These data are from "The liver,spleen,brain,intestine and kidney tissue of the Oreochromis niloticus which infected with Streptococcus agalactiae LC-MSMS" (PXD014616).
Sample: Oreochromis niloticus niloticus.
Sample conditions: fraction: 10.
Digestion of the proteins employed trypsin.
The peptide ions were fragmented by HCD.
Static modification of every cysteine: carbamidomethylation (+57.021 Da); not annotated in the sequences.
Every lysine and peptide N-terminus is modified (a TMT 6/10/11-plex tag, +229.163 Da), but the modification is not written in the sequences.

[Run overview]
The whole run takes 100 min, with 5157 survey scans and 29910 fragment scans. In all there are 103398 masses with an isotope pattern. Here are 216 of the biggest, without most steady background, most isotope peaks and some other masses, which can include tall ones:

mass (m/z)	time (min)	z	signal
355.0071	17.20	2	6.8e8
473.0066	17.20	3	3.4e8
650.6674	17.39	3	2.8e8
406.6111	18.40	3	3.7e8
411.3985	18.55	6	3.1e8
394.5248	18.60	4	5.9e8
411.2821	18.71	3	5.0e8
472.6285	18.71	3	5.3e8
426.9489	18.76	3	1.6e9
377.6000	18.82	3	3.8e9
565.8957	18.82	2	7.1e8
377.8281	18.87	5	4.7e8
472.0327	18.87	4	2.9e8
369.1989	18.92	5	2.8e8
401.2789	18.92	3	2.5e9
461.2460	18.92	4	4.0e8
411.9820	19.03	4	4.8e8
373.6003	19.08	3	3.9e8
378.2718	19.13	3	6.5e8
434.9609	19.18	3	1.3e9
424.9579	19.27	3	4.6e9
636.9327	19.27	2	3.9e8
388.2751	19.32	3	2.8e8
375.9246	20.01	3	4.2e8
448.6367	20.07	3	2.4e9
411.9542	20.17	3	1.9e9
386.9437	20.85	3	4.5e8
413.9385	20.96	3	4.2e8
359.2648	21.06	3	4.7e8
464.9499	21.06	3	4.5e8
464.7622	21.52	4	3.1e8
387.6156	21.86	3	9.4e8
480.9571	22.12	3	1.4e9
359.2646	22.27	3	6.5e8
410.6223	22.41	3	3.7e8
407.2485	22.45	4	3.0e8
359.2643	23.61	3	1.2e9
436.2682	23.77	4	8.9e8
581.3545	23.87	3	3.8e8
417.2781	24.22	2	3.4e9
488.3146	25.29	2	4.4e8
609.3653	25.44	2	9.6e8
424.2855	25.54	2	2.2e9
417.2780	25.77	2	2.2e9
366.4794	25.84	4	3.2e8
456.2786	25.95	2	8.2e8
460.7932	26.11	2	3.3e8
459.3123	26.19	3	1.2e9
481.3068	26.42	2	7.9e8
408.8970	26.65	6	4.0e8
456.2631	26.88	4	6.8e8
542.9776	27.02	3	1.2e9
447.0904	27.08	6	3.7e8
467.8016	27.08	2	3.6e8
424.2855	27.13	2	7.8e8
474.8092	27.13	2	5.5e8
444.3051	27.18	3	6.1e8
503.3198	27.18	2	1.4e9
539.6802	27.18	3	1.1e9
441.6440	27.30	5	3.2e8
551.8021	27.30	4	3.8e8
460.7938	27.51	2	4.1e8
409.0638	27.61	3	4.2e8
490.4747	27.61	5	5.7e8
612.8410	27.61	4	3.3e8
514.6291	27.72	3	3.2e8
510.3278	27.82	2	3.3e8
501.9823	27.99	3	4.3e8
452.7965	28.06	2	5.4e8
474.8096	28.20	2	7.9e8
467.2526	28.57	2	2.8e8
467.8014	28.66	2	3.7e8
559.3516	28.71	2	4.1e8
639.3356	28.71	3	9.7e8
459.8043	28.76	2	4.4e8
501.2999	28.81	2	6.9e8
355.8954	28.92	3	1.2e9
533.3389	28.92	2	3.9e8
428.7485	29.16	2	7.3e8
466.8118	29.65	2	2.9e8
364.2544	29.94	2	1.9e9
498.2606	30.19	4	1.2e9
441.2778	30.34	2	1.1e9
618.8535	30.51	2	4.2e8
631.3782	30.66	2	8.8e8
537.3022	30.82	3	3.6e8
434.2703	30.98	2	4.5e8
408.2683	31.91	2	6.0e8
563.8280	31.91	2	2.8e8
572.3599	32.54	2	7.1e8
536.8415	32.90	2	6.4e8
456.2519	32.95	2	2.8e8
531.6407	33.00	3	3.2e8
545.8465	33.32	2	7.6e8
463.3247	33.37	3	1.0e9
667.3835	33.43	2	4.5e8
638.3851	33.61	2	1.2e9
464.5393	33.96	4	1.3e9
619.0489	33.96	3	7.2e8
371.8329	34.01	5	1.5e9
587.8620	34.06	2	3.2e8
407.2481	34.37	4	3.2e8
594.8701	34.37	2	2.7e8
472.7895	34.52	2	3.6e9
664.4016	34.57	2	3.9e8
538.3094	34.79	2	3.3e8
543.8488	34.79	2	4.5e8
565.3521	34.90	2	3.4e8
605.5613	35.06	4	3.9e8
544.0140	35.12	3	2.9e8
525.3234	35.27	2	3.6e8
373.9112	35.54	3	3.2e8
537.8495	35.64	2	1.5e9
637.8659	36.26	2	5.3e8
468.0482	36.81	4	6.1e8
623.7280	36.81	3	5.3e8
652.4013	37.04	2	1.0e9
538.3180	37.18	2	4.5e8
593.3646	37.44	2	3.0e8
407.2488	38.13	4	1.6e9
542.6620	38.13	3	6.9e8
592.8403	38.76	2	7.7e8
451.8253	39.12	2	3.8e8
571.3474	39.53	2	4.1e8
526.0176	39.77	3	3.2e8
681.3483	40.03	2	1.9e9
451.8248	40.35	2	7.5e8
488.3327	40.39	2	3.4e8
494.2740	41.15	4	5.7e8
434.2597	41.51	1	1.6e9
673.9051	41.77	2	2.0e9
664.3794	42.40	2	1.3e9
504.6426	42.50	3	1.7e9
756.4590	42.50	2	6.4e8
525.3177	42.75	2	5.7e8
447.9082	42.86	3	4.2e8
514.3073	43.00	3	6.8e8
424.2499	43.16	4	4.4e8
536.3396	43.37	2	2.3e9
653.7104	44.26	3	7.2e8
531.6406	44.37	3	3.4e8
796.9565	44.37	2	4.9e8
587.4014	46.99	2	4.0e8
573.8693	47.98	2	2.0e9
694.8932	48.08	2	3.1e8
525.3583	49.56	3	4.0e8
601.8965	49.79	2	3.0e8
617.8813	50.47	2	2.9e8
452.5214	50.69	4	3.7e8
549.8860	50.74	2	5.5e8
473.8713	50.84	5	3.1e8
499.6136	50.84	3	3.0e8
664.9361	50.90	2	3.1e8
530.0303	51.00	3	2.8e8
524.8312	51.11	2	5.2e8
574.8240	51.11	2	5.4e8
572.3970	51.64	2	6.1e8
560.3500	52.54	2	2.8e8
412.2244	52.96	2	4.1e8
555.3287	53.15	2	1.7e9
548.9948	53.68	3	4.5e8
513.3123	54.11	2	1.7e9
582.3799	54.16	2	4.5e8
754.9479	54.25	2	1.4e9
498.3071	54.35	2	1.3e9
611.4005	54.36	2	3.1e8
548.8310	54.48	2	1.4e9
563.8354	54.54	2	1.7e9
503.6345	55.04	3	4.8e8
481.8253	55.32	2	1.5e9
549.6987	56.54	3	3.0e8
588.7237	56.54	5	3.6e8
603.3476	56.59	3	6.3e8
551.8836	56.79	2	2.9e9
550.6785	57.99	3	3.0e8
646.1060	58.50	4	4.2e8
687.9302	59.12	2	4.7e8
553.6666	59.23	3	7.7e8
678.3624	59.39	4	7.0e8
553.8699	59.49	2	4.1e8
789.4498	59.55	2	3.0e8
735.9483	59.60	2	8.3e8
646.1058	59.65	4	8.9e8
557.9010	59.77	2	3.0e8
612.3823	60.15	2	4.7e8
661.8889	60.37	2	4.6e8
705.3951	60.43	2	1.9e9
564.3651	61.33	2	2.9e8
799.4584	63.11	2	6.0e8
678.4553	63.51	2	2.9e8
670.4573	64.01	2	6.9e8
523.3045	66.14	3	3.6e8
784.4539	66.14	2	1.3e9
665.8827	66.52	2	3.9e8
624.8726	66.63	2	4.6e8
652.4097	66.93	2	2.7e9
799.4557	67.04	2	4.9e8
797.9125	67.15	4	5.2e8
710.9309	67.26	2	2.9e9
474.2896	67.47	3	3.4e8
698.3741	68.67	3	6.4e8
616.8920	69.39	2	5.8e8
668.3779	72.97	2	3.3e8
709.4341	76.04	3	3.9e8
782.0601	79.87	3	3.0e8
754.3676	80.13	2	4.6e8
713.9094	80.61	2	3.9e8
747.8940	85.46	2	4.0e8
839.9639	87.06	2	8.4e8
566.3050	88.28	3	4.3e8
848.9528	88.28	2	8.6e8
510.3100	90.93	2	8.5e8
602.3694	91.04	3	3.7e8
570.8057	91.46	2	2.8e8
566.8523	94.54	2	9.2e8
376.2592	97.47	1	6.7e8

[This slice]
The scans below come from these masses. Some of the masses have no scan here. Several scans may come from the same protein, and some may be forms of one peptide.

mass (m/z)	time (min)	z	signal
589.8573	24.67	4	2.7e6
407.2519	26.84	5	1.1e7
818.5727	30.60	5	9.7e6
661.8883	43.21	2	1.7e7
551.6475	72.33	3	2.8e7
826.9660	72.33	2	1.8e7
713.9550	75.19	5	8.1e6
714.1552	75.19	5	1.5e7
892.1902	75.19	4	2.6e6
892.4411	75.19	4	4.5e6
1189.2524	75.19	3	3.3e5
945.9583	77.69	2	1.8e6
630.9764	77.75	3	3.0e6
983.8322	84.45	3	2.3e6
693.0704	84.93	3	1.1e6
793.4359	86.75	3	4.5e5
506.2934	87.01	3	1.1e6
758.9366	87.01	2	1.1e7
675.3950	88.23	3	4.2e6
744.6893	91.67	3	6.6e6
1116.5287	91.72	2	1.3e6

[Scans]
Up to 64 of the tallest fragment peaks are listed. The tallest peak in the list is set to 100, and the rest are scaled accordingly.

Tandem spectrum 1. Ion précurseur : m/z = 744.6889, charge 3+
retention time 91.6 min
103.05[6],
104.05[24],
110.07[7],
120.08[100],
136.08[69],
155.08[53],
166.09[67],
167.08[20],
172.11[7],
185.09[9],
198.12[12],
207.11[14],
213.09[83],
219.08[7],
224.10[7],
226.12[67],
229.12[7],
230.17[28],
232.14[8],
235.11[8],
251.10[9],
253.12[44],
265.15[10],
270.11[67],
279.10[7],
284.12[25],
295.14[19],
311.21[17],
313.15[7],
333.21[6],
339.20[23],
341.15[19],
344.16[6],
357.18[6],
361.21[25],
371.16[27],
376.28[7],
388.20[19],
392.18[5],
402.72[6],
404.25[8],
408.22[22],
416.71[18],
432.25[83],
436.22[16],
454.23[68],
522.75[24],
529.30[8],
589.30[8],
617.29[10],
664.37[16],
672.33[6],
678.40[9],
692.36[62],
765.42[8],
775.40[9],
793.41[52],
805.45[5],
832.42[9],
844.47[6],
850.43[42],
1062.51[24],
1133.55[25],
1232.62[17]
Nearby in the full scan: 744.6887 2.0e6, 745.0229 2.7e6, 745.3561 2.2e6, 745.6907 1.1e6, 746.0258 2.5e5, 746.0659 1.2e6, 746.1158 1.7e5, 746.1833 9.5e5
Best match: MAPYTGPDAVPGALDYMSF, 99%
From: Actinin alpha 4 (ACTN4, A0A669F440)
Ions assigned:
104.05,imm(M)
120.08,imm(F)
136.08,imm(Y)
155.08,internal-GP
166.09,y1
185.09,internal-PD-CO
213.09,internal-PD
219.08,internal-MS
226.12,internal-PGA
229.12,internal-LD
230.17,intact tag
235.11,y2-H2O
251.10,internal-DY-CO
253.12,y2
270.11,internal-GPD
279.10,internal-DY
284.12,internal-PDA
333.21,a1
339.20,internal-PGAL
341.15,internal-GPDA
357.18,internal-GALD
361.21,b1
371.16,internal-TGPD
392.18,internal-LDY
404.25,a2
432.25,b2
454.23,internal-PGALD
529.30,b3
617.29,internal-PGALDY
664.37,a4
692.36,b4
765.42,a5
775.40,b5-H2O
793.41,b5
832.42,b6-H2O
850.43,b6
1062.51,b8
1133.55,b9
1232.62,b10

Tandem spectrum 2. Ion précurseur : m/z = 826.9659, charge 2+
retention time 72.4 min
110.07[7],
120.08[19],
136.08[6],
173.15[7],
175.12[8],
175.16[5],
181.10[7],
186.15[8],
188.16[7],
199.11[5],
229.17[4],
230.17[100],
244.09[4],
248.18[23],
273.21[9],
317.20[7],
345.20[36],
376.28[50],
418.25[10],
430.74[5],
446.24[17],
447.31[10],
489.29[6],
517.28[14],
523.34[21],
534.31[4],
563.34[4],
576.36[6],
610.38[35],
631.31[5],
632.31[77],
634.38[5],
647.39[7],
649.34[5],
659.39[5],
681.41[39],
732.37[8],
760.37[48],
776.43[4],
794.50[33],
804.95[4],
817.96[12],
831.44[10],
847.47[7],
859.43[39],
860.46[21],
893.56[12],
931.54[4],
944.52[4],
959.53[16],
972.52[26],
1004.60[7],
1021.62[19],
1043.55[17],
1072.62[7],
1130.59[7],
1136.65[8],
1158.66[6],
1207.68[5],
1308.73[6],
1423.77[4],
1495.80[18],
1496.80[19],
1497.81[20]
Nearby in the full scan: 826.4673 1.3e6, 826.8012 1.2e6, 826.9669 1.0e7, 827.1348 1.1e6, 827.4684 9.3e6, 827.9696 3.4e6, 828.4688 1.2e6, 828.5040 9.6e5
Best match: DTADQVIASFK, 99%
From: Actinin alpha 4 (ACTN4, A0A669F440)
Ions assigned:
120.08,imm(F)
230.17,intact tag
244.09,internal-DQ
317.20,a1
345.20,b1
376.28,y1
418.25,a2
446.24,b2
489.29,a3
517.28,b3
523.34,y2
610.38,y3
632.31,b4
681.41,y4
732.37,a5
760.37,b5
794.50,y5
817.96,parent-H2O++
831.44,a6
859.43,b6
893.56,y6
944.52,a7
972.52,b7
1004.60,y7-NH3
1021.62,y7
1043.55,b8
1130.59,b9
1136.65,y8
1207.68,y9
1308.73,y10

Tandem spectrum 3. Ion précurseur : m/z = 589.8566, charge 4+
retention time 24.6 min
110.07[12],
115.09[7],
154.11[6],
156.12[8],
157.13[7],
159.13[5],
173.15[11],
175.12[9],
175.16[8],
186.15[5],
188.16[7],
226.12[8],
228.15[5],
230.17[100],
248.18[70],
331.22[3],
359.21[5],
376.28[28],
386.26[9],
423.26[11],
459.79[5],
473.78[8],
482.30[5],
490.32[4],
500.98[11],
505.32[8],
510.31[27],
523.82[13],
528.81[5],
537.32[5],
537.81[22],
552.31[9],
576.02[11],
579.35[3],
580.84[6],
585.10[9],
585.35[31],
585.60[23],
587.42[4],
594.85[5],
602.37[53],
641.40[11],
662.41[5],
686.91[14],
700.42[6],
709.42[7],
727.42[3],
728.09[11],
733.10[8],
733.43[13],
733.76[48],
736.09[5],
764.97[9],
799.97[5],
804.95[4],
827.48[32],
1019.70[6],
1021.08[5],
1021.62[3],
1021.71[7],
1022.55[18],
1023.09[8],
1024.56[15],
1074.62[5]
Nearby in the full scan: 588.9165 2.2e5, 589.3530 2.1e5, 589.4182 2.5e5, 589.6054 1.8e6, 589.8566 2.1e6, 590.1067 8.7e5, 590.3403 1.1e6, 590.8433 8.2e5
Best match: no reliable match

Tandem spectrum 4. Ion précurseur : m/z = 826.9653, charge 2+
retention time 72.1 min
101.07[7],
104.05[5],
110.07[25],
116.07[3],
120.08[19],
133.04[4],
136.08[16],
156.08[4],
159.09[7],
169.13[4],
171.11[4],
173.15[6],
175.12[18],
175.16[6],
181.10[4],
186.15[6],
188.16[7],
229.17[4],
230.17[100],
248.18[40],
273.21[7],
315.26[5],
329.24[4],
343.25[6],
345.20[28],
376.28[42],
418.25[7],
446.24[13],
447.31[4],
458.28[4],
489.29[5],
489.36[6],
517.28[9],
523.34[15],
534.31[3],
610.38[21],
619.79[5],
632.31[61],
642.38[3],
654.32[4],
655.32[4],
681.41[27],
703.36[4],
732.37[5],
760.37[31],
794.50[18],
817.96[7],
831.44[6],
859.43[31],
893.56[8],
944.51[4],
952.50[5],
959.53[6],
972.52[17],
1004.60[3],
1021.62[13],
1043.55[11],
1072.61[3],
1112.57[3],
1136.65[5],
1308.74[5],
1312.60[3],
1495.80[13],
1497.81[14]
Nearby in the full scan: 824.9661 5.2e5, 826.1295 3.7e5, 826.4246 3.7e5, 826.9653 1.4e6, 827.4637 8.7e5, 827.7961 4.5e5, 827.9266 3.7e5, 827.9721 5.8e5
Same precursor as scan 2 and at about the same time. The peaks in common include scan 2's y2, y3, y4, y5, y6, y7, y8 and y10.
Best match: DTADQVIASFK, 99%
From: Actinin alpha 4 (ACTN4, A0A669F440)
Ions assigned:
101.07,imm(Q)
120.08,imm(F)
230.17,intact tag
345.20,b1
376.28,y1
418.25,a2
446.24,b2
489.29,a3
517.28,b3
523.34,y2
610.38,y3
632.31,b4
681.41,y4
732.37,a5
760.37,b5
794.50,y5
817.96,parent-H2O++
831.44,a6
859.43,b6
893.56,y6
972.52,b7
1004.60,y7-NH3
1021.62,y7
1043.55,b8
1112.57,b9-H2O
1136.65,y8
1308.74,y10

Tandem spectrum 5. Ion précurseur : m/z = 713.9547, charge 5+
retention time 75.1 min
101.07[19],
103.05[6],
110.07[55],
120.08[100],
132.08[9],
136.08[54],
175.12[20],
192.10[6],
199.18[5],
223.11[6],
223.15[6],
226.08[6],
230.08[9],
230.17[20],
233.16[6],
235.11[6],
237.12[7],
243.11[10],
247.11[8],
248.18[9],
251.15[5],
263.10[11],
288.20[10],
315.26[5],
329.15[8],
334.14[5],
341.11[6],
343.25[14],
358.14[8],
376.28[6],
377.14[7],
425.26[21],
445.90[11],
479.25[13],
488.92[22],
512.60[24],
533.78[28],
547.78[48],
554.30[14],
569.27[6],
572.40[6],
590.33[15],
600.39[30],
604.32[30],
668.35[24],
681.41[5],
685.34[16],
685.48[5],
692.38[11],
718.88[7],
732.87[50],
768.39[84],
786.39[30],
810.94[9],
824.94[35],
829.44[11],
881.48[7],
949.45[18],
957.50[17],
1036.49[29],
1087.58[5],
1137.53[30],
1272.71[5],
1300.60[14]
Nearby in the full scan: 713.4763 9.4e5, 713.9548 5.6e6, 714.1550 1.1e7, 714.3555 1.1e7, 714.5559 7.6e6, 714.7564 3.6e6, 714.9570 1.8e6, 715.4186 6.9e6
Best match: LEGYHQHIQEALIFDNQYTSYTMEHLR, 99%
From: Actinin alpha 4 (ACTN4, A0A669F440)
Ions assigned:
101.07,imm(Q)
110.07,imm(H)
120.08,imm(F)
136.08,imm(Y)
175.12,y1
223.15,internal-HI-CO
230.08,internal-DN
230.17,intact tag
235.11,internal-FD-CO
243.11,internal-NQ
251.15,internal-HI
263.10,internal-FD
288.20,y2
315.26,a1
329.15,internal-QEA
343.25,b1
358.14,internal-DNQ
377.14,internal-FDN
425.26,y3
445.90,b9+++
479.25,b6++
488.92,b10+++
512.60,b11+++
547.78,b7++
554.30,y4
569.27,y9++
604.32,b8++
668.35,b9++
685.34,y5
692.38,b4
732.87,b10++
768.39,b11++
786.39,y6
824.94,b12++
829.44,b5
881.48,b13++
949.45,y7
957.50,b6
1036.49,y8
1137.53,y9
1300.60,y10

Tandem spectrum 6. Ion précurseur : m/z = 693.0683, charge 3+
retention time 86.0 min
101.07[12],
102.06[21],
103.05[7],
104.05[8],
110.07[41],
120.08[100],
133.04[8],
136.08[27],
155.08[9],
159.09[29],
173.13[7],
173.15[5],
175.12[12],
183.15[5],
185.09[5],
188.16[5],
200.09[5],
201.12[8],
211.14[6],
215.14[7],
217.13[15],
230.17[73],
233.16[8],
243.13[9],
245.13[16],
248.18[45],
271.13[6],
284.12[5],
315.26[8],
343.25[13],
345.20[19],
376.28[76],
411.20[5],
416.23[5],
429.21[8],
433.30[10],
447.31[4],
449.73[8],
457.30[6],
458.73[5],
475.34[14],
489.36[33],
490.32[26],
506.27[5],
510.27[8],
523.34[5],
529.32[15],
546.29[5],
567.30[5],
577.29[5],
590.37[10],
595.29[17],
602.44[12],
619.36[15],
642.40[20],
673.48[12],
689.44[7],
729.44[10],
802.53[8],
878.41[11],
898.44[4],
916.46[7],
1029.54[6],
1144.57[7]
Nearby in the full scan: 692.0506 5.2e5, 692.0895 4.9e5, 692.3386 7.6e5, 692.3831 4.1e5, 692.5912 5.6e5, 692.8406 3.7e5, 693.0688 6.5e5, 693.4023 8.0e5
Best match: DALLSSDGSSLEALLK, 98%
From: Double PHD fingers 2 (DPF2, A0A669CF99)
Ions assigned:
102.06,imm(E)
230.17,intact tag
345.20,b1
376.28,y1
416.23,b2
489.36,y2
529.32,b3
602.44,y3
642.40,b4
673.48,y4
729.44,b5
802.53,y5
1144.57,b10-H2O

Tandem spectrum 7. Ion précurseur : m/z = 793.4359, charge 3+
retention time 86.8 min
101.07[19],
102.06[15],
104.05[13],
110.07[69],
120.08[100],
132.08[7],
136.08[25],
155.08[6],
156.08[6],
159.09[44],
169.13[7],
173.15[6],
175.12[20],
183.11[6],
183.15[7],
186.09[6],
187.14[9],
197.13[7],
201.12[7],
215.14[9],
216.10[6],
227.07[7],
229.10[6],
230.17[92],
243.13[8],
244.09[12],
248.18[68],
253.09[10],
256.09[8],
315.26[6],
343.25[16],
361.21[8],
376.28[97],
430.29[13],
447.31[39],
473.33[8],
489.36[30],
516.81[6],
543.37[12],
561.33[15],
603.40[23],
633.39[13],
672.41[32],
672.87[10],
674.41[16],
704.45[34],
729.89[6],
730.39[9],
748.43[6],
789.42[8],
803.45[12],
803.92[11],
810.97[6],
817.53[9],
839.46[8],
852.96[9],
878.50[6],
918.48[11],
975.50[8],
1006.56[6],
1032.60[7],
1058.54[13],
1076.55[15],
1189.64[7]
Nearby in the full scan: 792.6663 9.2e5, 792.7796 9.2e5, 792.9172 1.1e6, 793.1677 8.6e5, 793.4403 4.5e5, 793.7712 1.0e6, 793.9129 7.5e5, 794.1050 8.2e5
Best match: ISIEMN[+0.9840]GTLEDQLTNLK, 99%
From: Actinin alpha 4 (ACTN4, A0A669F440)
Ions assigned:
101.07,imm(Q)
102.06,imm(E)
104.05,imm(M)
230.17,intact tag
315.26,a1
343.25,b1
376.28,y1
430.29,b2
489.36,y2
543.37,b3
603.40,y3
672.41,b4
704.45,y4
803.45,b5
817.53,y5
918.48,b6
975.50,b7
1058.54,b8-H2O
1076.55,b8
1189.64,b9

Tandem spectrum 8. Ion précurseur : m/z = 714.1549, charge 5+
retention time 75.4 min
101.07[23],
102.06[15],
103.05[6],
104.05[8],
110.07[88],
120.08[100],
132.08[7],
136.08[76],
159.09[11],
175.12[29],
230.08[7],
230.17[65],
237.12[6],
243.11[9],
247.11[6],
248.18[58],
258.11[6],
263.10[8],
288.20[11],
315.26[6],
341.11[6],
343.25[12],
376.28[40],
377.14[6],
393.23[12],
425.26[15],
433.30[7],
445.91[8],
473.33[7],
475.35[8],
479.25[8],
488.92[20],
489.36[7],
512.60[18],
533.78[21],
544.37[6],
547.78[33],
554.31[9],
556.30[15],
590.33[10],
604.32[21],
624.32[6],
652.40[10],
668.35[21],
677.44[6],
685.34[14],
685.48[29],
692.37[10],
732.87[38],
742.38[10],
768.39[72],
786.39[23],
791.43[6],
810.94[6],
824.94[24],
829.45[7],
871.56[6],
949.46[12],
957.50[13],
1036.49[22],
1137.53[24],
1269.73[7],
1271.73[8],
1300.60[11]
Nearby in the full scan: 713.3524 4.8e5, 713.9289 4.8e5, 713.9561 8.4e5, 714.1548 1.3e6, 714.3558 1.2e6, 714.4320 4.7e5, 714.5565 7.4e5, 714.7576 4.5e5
Best match: LEGYHQHIQEALIFDNQYTSYTMEHLR as its M+1 isotope, 95%
From: Actinin alpha 4 (ACTN4, A0A669F440)
Ions assigned:
101.07,imm(Q)
102.06,imm(E)
104.05,imm(M)
110.07,imm(H)
120.08,imm(F)
136.08,imm(Y)
175.12,y1
230.08,internal-DN
230.17,intact tag
243.11,internal-NQ
258.11,internal-QE
263.10,internal-FD
288.20,y2
315.26,a1
343.25,b1
377.14,internal-FDN
425.26,y3
445.91,b9+++
479.25,b6++
488.92,b10+++
512.60,b11+++
547.78,b7++
554.31,y4
604.32,b8++
668.35,b9++
685.34,y5
732.87,b10++
768.39,b11++
786.39,y6
824.94,b12++
829.45,b5
949.46,y7
957.50,b6
1036.49,y8
1137.53,y9
1300.60,y10

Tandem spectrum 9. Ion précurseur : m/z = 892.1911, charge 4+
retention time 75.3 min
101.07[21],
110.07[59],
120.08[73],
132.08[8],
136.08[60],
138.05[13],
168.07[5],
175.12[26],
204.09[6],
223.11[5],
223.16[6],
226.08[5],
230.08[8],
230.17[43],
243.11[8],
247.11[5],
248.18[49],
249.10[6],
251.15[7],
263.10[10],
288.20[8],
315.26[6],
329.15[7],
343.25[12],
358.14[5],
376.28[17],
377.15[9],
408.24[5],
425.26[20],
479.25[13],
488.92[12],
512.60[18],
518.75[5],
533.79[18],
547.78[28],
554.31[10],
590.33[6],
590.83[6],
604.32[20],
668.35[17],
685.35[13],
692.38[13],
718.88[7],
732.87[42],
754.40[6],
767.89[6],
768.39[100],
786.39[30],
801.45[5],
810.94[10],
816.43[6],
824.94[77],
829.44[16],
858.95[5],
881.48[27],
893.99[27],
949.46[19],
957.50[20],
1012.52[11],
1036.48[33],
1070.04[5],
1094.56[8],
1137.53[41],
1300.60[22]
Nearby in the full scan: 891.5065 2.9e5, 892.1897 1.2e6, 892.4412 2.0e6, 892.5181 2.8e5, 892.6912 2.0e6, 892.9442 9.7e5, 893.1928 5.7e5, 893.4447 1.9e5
Same neutral mass as scan 5, in a different charge state and at about the same time. Recurring here: scan 5's y3, y4, y5, y6, y7, y8, y9 and y10.
Best match: LEGYHQHIQEALIFDNQYTSYTMEHLR, 99%
From: Actinin alpha 4 (ACTN4, A0A669F440)
Ions assigned:
101.07,imm(Q)
110.07,imm(H)
120.08,imm(F)
136.08,imm(Y)
175.12,y1
223.16,internal-HI-CO
230.08,internal-DN
230.17,intact tag
243.11,internal-NQ
251.15,internal-HI
263.10,internal-FD
288.20,y2
315.26,a1
329.15,internal-QEA
343.25,b1
358.14,internal-DNQ
377.15,internal-FDN
408.24,y3-NH3
425.26,y3
479.25,b6++
488.92,b10+++
512.60,b11+++
518.75,y8++
547.78,b7++
554.31,y4
604.32,b8++
668.35,b9++
685.35,y5
692.38,b4
732.87,b10++
768.39,b11++
786.39,y6
801.45,a5
816.43,b12-NH3++
824.94,b12++
829.44,b5
881.48,b13++
949.46,y7
957.50,b6
1012.52,b15++
1036.48,y8
1094.56,b7
1137.53,y9
1300.60,y10

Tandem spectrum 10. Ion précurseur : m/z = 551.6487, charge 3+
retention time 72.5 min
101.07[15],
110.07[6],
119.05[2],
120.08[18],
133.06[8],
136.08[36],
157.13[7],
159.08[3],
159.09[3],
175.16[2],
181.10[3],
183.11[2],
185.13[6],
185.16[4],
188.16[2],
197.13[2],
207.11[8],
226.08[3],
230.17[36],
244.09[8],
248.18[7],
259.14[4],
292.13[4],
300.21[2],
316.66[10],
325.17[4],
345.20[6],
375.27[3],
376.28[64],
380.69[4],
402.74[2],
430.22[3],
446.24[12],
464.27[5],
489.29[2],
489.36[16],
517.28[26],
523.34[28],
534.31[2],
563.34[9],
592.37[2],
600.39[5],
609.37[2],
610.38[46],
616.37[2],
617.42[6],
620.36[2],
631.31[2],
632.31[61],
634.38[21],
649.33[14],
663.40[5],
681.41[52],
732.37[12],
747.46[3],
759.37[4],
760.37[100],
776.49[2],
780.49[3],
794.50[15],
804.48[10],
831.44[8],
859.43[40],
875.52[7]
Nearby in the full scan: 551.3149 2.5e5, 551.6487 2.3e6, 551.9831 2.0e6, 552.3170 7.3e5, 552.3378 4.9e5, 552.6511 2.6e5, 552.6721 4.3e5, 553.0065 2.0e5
Same neutral mass as scan 2, in a different charge state and at about the same time. The peaks in common include that scan's b4, b5, b6, y1, y2, y3, y4 and y5.
Best match: DTADQVIASFK, 99%
From: Actinin alpha 4 (ACTN4, A0A669F440)
Ions assigned:
101.07,imm(Q)
120.08,imm(F)
157.13,internal-IA-CO
159.08,internal-AS
185.13,internal-IA
230.17,intact tag
244.09,internal-DQ
345.20,b1
376.28,y1
446.24,b2
489.29,a3
517.28,b3
523.34,y2
592.37,y3-H2O
610.38,y3
632.31,b4
663.40,y4-H2O
681.41,y4
732.37,a5
760.37,b5
776.49,y5-H2O
794.50,y5
831.44,a6
859.43,b6
Probably co-isolated: SFVAIGAYQLK [z=3] - b2 464.27, y2 489.36, b3 563.34, y3 617.42, b4 634.38, b5 747.46, y4 780.49, b6 804.48, b7 875.52

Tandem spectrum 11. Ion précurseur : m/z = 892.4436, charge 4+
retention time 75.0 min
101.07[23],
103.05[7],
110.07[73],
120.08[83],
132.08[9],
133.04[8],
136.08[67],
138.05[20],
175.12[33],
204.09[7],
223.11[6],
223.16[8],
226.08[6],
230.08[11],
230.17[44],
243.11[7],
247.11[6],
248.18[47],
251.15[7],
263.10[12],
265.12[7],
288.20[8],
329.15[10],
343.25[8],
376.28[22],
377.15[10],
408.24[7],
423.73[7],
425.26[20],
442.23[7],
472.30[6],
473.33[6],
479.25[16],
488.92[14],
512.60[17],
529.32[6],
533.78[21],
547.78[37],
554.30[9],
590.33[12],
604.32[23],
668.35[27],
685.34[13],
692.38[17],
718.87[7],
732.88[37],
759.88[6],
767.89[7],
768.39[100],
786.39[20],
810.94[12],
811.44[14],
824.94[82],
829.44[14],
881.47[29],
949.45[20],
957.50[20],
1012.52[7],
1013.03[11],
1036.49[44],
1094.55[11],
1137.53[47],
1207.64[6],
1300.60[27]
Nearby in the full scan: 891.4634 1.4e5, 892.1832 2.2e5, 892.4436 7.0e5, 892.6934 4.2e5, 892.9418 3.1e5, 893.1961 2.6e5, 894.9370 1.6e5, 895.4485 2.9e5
Best match: LEGYHQHIQEALIFDNQYTSYTMEHLR as its M+1 isotope, 95%
From: Actinin alpha 4 (ACTN4, A0A669F440)
Ions assigned:
101.07,imm(Q)
110.07,imm(H)
120.08,imm(F)
136.08,imm(Y)
175.12,y1
223.16,internal-HI-CO
230.08,internal-DN
230.17,intact tag
243.11,internal-NQ
247.11,internal-YT-H2O
251.15,internal-HI
263.10,internal-FD
265.12,internal-YT
288.20,y2
329.15,internal-QEA
343.25,b1
377.15,internal-FDN
408.24,y3-NH3
425.26,y3
442.23,internal-IQEA
472.30,b2
479.25,b6++
488.92,b10+++
512.60,b11+++
529.32,b3
547.78,b7++
554.30,y4
604.32,b8++
668.35,b9++
685.34,y5
692.38,b4
732.88,b10++
759.88,b11-NH3++
768.39,b11++
786.39,y6
824.94,b12++
829.44,b5
881.47,b13++
949.45,y7
957.50,b6
1012.52,b15++
1013.03,b15++ M+1
1036.49,y8
1094.55,b7
1137.53,y9
1207.64,b8
1300.60,y10

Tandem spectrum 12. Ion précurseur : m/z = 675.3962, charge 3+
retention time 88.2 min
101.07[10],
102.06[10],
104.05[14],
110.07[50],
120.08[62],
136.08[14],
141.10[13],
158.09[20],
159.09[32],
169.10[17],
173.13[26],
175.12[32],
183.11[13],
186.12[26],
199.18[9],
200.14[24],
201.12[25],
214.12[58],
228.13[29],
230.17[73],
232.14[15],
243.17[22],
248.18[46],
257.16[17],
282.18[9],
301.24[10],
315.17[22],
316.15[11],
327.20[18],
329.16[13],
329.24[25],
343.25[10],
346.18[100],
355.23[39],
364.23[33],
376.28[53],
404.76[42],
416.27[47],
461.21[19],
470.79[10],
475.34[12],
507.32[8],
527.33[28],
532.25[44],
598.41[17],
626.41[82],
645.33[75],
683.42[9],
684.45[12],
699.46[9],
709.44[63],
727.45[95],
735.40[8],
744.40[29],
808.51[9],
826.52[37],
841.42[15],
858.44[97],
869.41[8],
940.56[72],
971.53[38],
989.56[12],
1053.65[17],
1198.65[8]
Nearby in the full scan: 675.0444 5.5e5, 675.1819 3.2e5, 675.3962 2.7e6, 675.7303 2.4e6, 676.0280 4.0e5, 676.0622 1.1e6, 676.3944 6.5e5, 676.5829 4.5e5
Best match: VSPITVNLINVLADNGR, 99%
From: ATP synthase peripheral stalk subunit OSCP, mitochondrial (ATP5PO, I3K590)
Ions assigned:
158.09,y1-NH3
173.13,internal-TV-CO
175.12,y1
183.11,internal-TV-H2O
186.12,internal-VN-CO
200.14,internal-NL-CO
201.12,internal-TV
214.12,internal-VN
228.13,internal-NL
230.17,intact tag
232.14,y2
301.24,a1
315.17,internal-TVN
327.20,internal-VNL
329.16,y3-NH3
329.24,b1
346.18,y3
416.27,b2
461.21,y4
532.25,y5
598.41,a4
626.41,b4
645.33,y6
699.46,a5
709.44,b5-H2O
727.45,b5
744.40,y7
808.51,b6-H2O
826.52,b6
841.42,y8-NH3
858.44,y8
940.56,b7
971.53,y9
1053.65,b8
1198.65,y11

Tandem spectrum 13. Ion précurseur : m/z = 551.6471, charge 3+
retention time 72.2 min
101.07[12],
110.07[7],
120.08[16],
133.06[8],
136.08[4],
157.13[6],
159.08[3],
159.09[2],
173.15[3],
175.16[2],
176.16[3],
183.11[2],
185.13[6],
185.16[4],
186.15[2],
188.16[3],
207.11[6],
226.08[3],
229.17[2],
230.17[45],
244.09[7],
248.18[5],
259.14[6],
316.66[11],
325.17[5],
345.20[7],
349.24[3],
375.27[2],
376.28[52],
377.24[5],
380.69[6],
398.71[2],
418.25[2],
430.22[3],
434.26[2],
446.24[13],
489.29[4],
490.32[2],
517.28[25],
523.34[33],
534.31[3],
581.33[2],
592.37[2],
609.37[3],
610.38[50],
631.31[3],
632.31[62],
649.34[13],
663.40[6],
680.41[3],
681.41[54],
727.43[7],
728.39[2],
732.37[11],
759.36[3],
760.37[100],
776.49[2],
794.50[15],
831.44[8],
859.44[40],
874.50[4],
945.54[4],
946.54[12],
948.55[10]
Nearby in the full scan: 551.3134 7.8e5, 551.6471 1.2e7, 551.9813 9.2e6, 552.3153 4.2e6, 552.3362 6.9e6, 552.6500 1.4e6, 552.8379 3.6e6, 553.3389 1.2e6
The same neutral mass as scan 2, in a different charge state and at about the same time. Recurring here: scan 2's b4, b5, b6, y1, y2, y3, y4 and y5.
Best match: DTADQVIASFK, 99%
From: Actinin alpha 4 (ACTN4, A0A669F440)
Ions assigned:
101.07,imm(Q)
120.08,imm(F)
157.13,internal-IA-CO
159.08,internal-AS
185.13,internal-IA
230.17,intact tag
244.09,internal-DQ
345.20,b1
376.28,y1
418.25,a2
446.24,b2
489.29,a3
517.28,b3
523.34,y2
592.37,y3-H2O
610.38,y3
632.31,b4
663.40,y4-H2O
681.41,y4
732.37,a5
760.37,b5
776.49,y5-H2O
794.50,y5
831.44,a6
859.44,b6

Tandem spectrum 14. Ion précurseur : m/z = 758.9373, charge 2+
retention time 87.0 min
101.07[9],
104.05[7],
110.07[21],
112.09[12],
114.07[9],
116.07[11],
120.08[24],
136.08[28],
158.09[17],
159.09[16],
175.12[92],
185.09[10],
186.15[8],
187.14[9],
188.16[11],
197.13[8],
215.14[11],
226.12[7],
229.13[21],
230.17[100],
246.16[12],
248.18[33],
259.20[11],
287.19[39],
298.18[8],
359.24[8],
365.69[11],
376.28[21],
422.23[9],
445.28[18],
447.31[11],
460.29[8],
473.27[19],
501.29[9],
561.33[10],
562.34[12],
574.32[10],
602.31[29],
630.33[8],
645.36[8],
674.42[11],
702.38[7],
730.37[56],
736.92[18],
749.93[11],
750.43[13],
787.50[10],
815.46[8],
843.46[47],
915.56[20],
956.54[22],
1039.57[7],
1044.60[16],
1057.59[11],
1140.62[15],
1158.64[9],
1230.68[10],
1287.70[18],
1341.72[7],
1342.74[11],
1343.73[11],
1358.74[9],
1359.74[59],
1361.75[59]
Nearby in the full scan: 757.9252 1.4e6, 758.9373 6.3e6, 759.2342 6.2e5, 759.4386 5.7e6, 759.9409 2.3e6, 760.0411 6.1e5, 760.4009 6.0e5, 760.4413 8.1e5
Best match: GWEQLLTTIAR, 99%
From: Actinin alpha 4 (ACTN4, A0A669F440)
Ions assigned:
101.07,imm(Q)
112.09,imm(R-NH3)
158.09,y1-NH3
159.09,imm(W)
175.12,y1
187.14,internal-LT-CO
197.13,internal-LT-H2O
215.14,internal-LT
229.13,y2-NH3
230.17,intact tag
246.16,y2
259.20,a1
287.19,b1
359.24,y3
445.28,a2
460.29,y4
473.27,b2
561.33,y5
574.32,a3
602.31,b3
674.42,y6
702.38,a4
730.37,b4
749.93,parent-H2O++
750.43,parent-H2O++ M+1
787.50,y7
815.46,a5
843.46,b5
915.56,y8
956.54,b6
1039.57,b7-H2O
1044.60,y9
1057.59,b7
1140.62,b8-H2O
1158.64,b8
1230.68,y10

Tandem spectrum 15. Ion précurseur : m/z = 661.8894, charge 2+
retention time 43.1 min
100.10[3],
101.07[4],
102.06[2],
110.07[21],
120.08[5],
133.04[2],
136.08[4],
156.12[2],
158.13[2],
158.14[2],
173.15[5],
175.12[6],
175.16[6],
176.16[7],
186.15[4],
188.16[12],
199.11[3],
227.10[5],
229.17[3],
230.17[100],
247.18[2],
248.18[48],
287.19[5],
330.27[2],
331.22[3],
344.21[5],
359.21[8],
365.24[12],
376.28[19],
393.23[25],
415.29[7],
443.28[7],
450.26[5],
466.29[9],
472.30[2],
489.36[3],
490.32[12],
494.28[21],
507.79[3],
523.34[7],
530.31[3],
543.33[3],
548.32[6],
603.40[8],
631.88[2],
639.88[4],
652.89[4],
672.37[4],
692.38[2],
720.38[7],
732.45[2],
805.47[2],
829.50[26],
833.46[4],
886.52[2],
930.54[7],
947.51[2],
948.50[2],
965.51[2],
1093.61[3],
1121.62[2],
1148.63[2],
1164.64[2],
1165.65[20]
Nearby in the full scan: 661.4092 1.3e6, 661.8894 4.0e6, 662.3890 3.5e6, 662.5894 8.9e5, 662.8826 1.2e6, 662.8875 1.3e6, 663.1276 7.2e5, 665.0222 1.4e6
Best match: YTPEINK, 99%
From: Actinin alpha 4 (ACTN4, A0A669F440)
Ions assigned:
102.06,imm(E)
136.08,imm(Y)
230.17,intact tag
365.24,a1
376.28,y1
393.23,b1
466.29,a2
490.32,y2
494.28,b2
603.40,y3
652.89,parent-H2O++
692.38,a4
720.38,b4
732.45,y4
805.47,a5
829.50,y5
833.46,b5
930.54,y6
947.51,b6

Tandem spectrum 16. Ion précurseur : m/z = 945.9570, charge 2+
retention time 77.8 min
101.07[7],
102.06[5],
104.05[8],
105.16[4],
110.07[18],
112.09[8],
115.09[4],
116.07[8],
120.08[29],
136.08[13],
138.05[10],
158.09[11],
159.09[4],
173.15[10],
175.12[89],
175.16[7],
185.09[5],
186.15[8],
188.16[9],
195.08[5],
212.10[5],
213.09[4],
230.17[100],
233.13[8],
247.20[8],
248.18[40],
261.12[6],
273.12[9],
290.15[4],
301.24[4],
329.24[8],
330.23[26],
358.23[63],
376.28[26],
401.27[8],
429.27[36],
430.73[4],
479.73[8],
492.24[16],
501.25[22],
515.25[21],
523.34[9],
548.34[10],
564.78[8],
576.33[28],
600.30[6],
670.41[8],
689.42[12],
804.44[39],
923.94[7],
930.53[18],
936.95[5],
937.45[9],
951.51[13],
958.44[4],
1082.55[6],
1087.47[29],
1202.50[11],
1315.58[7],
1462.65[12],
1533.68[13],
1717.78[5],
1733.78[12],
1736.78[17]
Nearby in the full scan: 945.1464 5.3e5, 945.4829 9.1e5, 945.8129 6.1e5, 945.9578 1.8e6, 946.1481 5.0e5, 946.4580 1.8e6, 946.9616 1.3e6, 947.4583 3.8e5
Best match: QAFIDFMSTETTDR, 99%
From: Actinin alpha 4 (ACTN4, A0A669F440)
Ions assigned:
101.07,imm(Q)
102.06,imm(E)
104.05,imm(M)
112.09,imm(R-NH3)
120.08,imm(F)
158.09,y1-NH3
175.12,y1
230.17,intact tag
273.12,y2-NH3
290.15,y2
330.23,a1
358.23,b1
401.27,a2
429.27,b2
492.24,y4
548.34,a3
576.33,b3
689.42,b4
804.44,b5
936.95,parent-H2O++
937.45,parent-NH3++
951.51,b6
1082.55,b7
1087.47,y9
1202.50,y10
1315.58,y11
1462.65,y12
1533.68,y13

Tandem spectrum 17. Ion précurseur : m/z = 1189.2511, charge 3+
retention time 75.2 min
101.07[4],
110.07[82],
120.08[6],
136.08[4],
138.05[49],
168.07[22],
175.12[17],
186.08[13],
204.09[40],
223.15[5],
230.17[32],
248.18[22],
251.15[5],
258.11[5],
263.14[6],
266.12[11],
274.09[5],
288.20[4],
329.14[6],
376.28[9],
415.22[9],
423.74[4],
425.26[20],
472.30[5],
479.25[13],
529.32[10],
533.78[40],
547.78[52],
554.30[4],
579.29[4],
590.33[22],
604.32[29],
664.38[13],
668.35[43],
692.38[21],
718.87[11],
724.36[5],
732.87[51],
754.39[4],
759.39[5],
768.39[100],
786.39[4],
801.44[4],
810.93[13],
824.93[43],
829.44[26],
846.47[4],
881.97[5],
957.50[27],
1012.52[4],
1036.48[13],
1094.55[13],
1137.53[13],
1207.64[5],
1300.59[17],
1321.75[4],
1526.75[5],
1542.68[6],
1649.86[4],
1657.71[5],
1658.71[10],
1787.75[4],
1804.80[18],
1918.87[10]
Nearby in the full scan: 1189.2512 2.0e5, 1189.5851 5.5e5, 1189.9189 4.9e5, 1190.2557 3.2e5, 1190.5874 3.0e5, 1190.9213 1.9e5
Same neutral mass as scan 9, in a different charge state and at about the same time. Shared peaks include that scan's y1, y2, y3, y4, y6, y8, y9 and y10.
Best match: LEGYHQHIQEALIFDNQYTSYTMEHLR, 99%
From: Actinin alpha 4 (ACTN4, A0A669F440)
Ions assigned:
101.07,imm(Q)
110.07,imm(H)
120.08,imm(F)
136.08,imm(Y)
175.12,y1
223.15,internal-HI-CO
230.17,intact tag
251.15,internal-HI
258.11,internal-QE
266.12,internal-HQ
288.20,y2
329.14,internal-QEA
415.22,b5++
425.26,y3
472.30,b2
479.25,b6++
529.32,b3
547.78,b7++
554.30,y4
604.32,b8++
664.38,a4
668.35,b9++
692.38,b4
724.36,b10-NH3++
732.87,b10++
759.39,b11-H2O++
768.39,b11++
786.39,y6
801.44,a5
824.93,b12++
829.44,b5
957.50,b6
1012.52,b15++
1036.48,y8
1094.55,b7
1137.53,y9
1207.64,b8
1300.59,y10
1542.68,y12
1657.71,y13
1658.71,y13 M+1
1787.75,y14-NH3
1804.80,y14

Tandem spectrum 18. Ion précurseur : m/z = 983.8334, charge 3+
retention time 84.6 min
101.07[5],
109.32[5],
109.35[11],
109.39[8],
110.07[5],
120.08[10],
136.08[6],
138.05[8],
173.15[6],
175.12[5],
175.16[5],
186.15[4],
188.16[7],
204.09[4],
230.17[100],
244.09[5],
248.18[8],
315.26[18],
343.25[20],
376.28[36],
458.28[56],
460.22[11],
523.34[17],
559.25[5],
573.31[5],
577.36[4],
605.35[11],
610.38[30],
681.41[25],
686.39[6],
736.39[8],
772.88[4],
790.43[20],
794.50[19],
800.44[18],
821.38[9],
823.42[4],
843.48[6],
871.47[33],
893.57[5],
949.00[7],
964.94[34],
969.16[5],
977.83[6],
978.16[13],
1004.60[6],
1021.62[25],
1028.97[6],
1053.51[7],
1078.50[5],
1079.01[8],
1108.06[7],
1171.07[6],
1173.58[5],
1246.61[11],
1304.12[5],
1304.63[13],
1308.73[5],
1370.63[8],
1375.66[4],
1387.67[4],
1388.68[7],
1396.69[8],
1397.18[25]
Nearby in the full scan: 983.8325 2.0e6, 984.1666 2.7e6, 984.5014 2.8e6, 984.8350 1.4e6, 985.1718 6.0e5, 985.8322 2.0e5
Compared with scan 10, this peptide measures about 1296.55 Da heavier. The peaks in common include that scan's y1, y2, y3, y4 and y5.
Best match: IDFMSTETTDRDTADQVIASFK, 99%
From: Actinin alpha 4 (ACTN4, A0A669F440)
Ions assigned:
101.07,imm(Q)
120.08,imm(F)
230.17,intact tag
244.09,internal-DQ
315.26,a1
343.25,b1
376.28,y1
458.28,b2
523.34,y2
577.36,a3
605.35,b3
610.38,y3
681.41,y4
736.39,b4
790.43,y12++
794.50,y5
821.38,b12++
823.42,b5
893.57,y6
949.00,y15++
964.94,b15++
977.83,parent-H2O+++
978.16,parent-NH3+++
1004.60,y7-NH3
1021.62,y7
1028.97,b16++
1053.51,b7
1078.50,b17++
1079.01,b17++ M+1
1246.61,y20++
1304.12,y21++
1304.63,y21++ M+1
1308.73,y10
1370.63,b10

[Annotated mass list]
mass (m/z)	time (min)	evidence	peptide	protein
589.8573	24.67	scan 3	unassigned	-
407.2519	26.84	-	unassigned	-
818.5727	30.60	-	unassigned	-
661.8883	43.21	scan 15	YTPEINK	ACTN4
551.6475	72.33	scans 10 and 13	DTADQVIASFK	ACTN4
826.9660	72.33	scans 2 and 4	DTADQVIASFK	ACTN4
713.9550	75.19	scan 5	LEGYHQHIQEALIFDNQYTSYTMEHLR	ACTN4
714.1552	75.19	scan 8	LEGYHQHIQEALIFDNQYTSYTMEHLR as its M+1 isotope	ACTN4
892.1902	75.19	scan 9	LEGYHQHIQEALIFDNQYTSYTMEHLR	ACTN4
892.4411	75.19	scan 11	LEGYHQHIQEALIFDNQYTSYTMEHLR as its M+1 isotope	ACTN4
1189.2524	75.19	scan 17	LEGYHQHIQEALIFDNQYTSYTMEHLR	ACTN4
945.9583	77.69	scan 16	QAFIDFMSTETTDR	ACTN4
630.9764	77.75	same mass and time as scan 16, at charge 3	QAFIDFMSTETTDR	ACTN4
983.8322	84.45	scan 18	IDFMSTETTDRDTADQVIASFK	ACTN4
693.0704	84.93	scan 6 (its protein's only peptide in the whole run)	DALLSSDGSSLEALLK	DPF2 (rests on one peptide)
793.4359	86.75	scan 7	ISIEMN[+0.9840]GTLEDQLTNLK	ACTN4
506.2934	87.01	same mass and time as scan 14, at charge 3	GWEQLLTTIAR	ACTN4
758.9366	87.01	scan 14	GWEQLLTTIAR	ACTN4
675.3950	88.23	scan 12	VSPITVNLINVLADNGR	ATP5PO
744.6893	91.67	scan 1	MAPYTGPDAVPGALDYMSF	ACTN4
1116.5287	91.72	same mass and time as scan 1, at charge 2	MAPYTGPDAVPGALDYMSF	ACTN4

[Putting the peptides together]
- Scans 1, 2, 4, 5, 7, 8, 9, 10, 11, 13, 14, 15, 16, 17 and 18: 8 peptides of Actinin alpha 4 (ACTN4, A0A669F440). These scans cover residues 663-679, 688-721, 723-733, 850-874 and 904-922 of its 932 residues.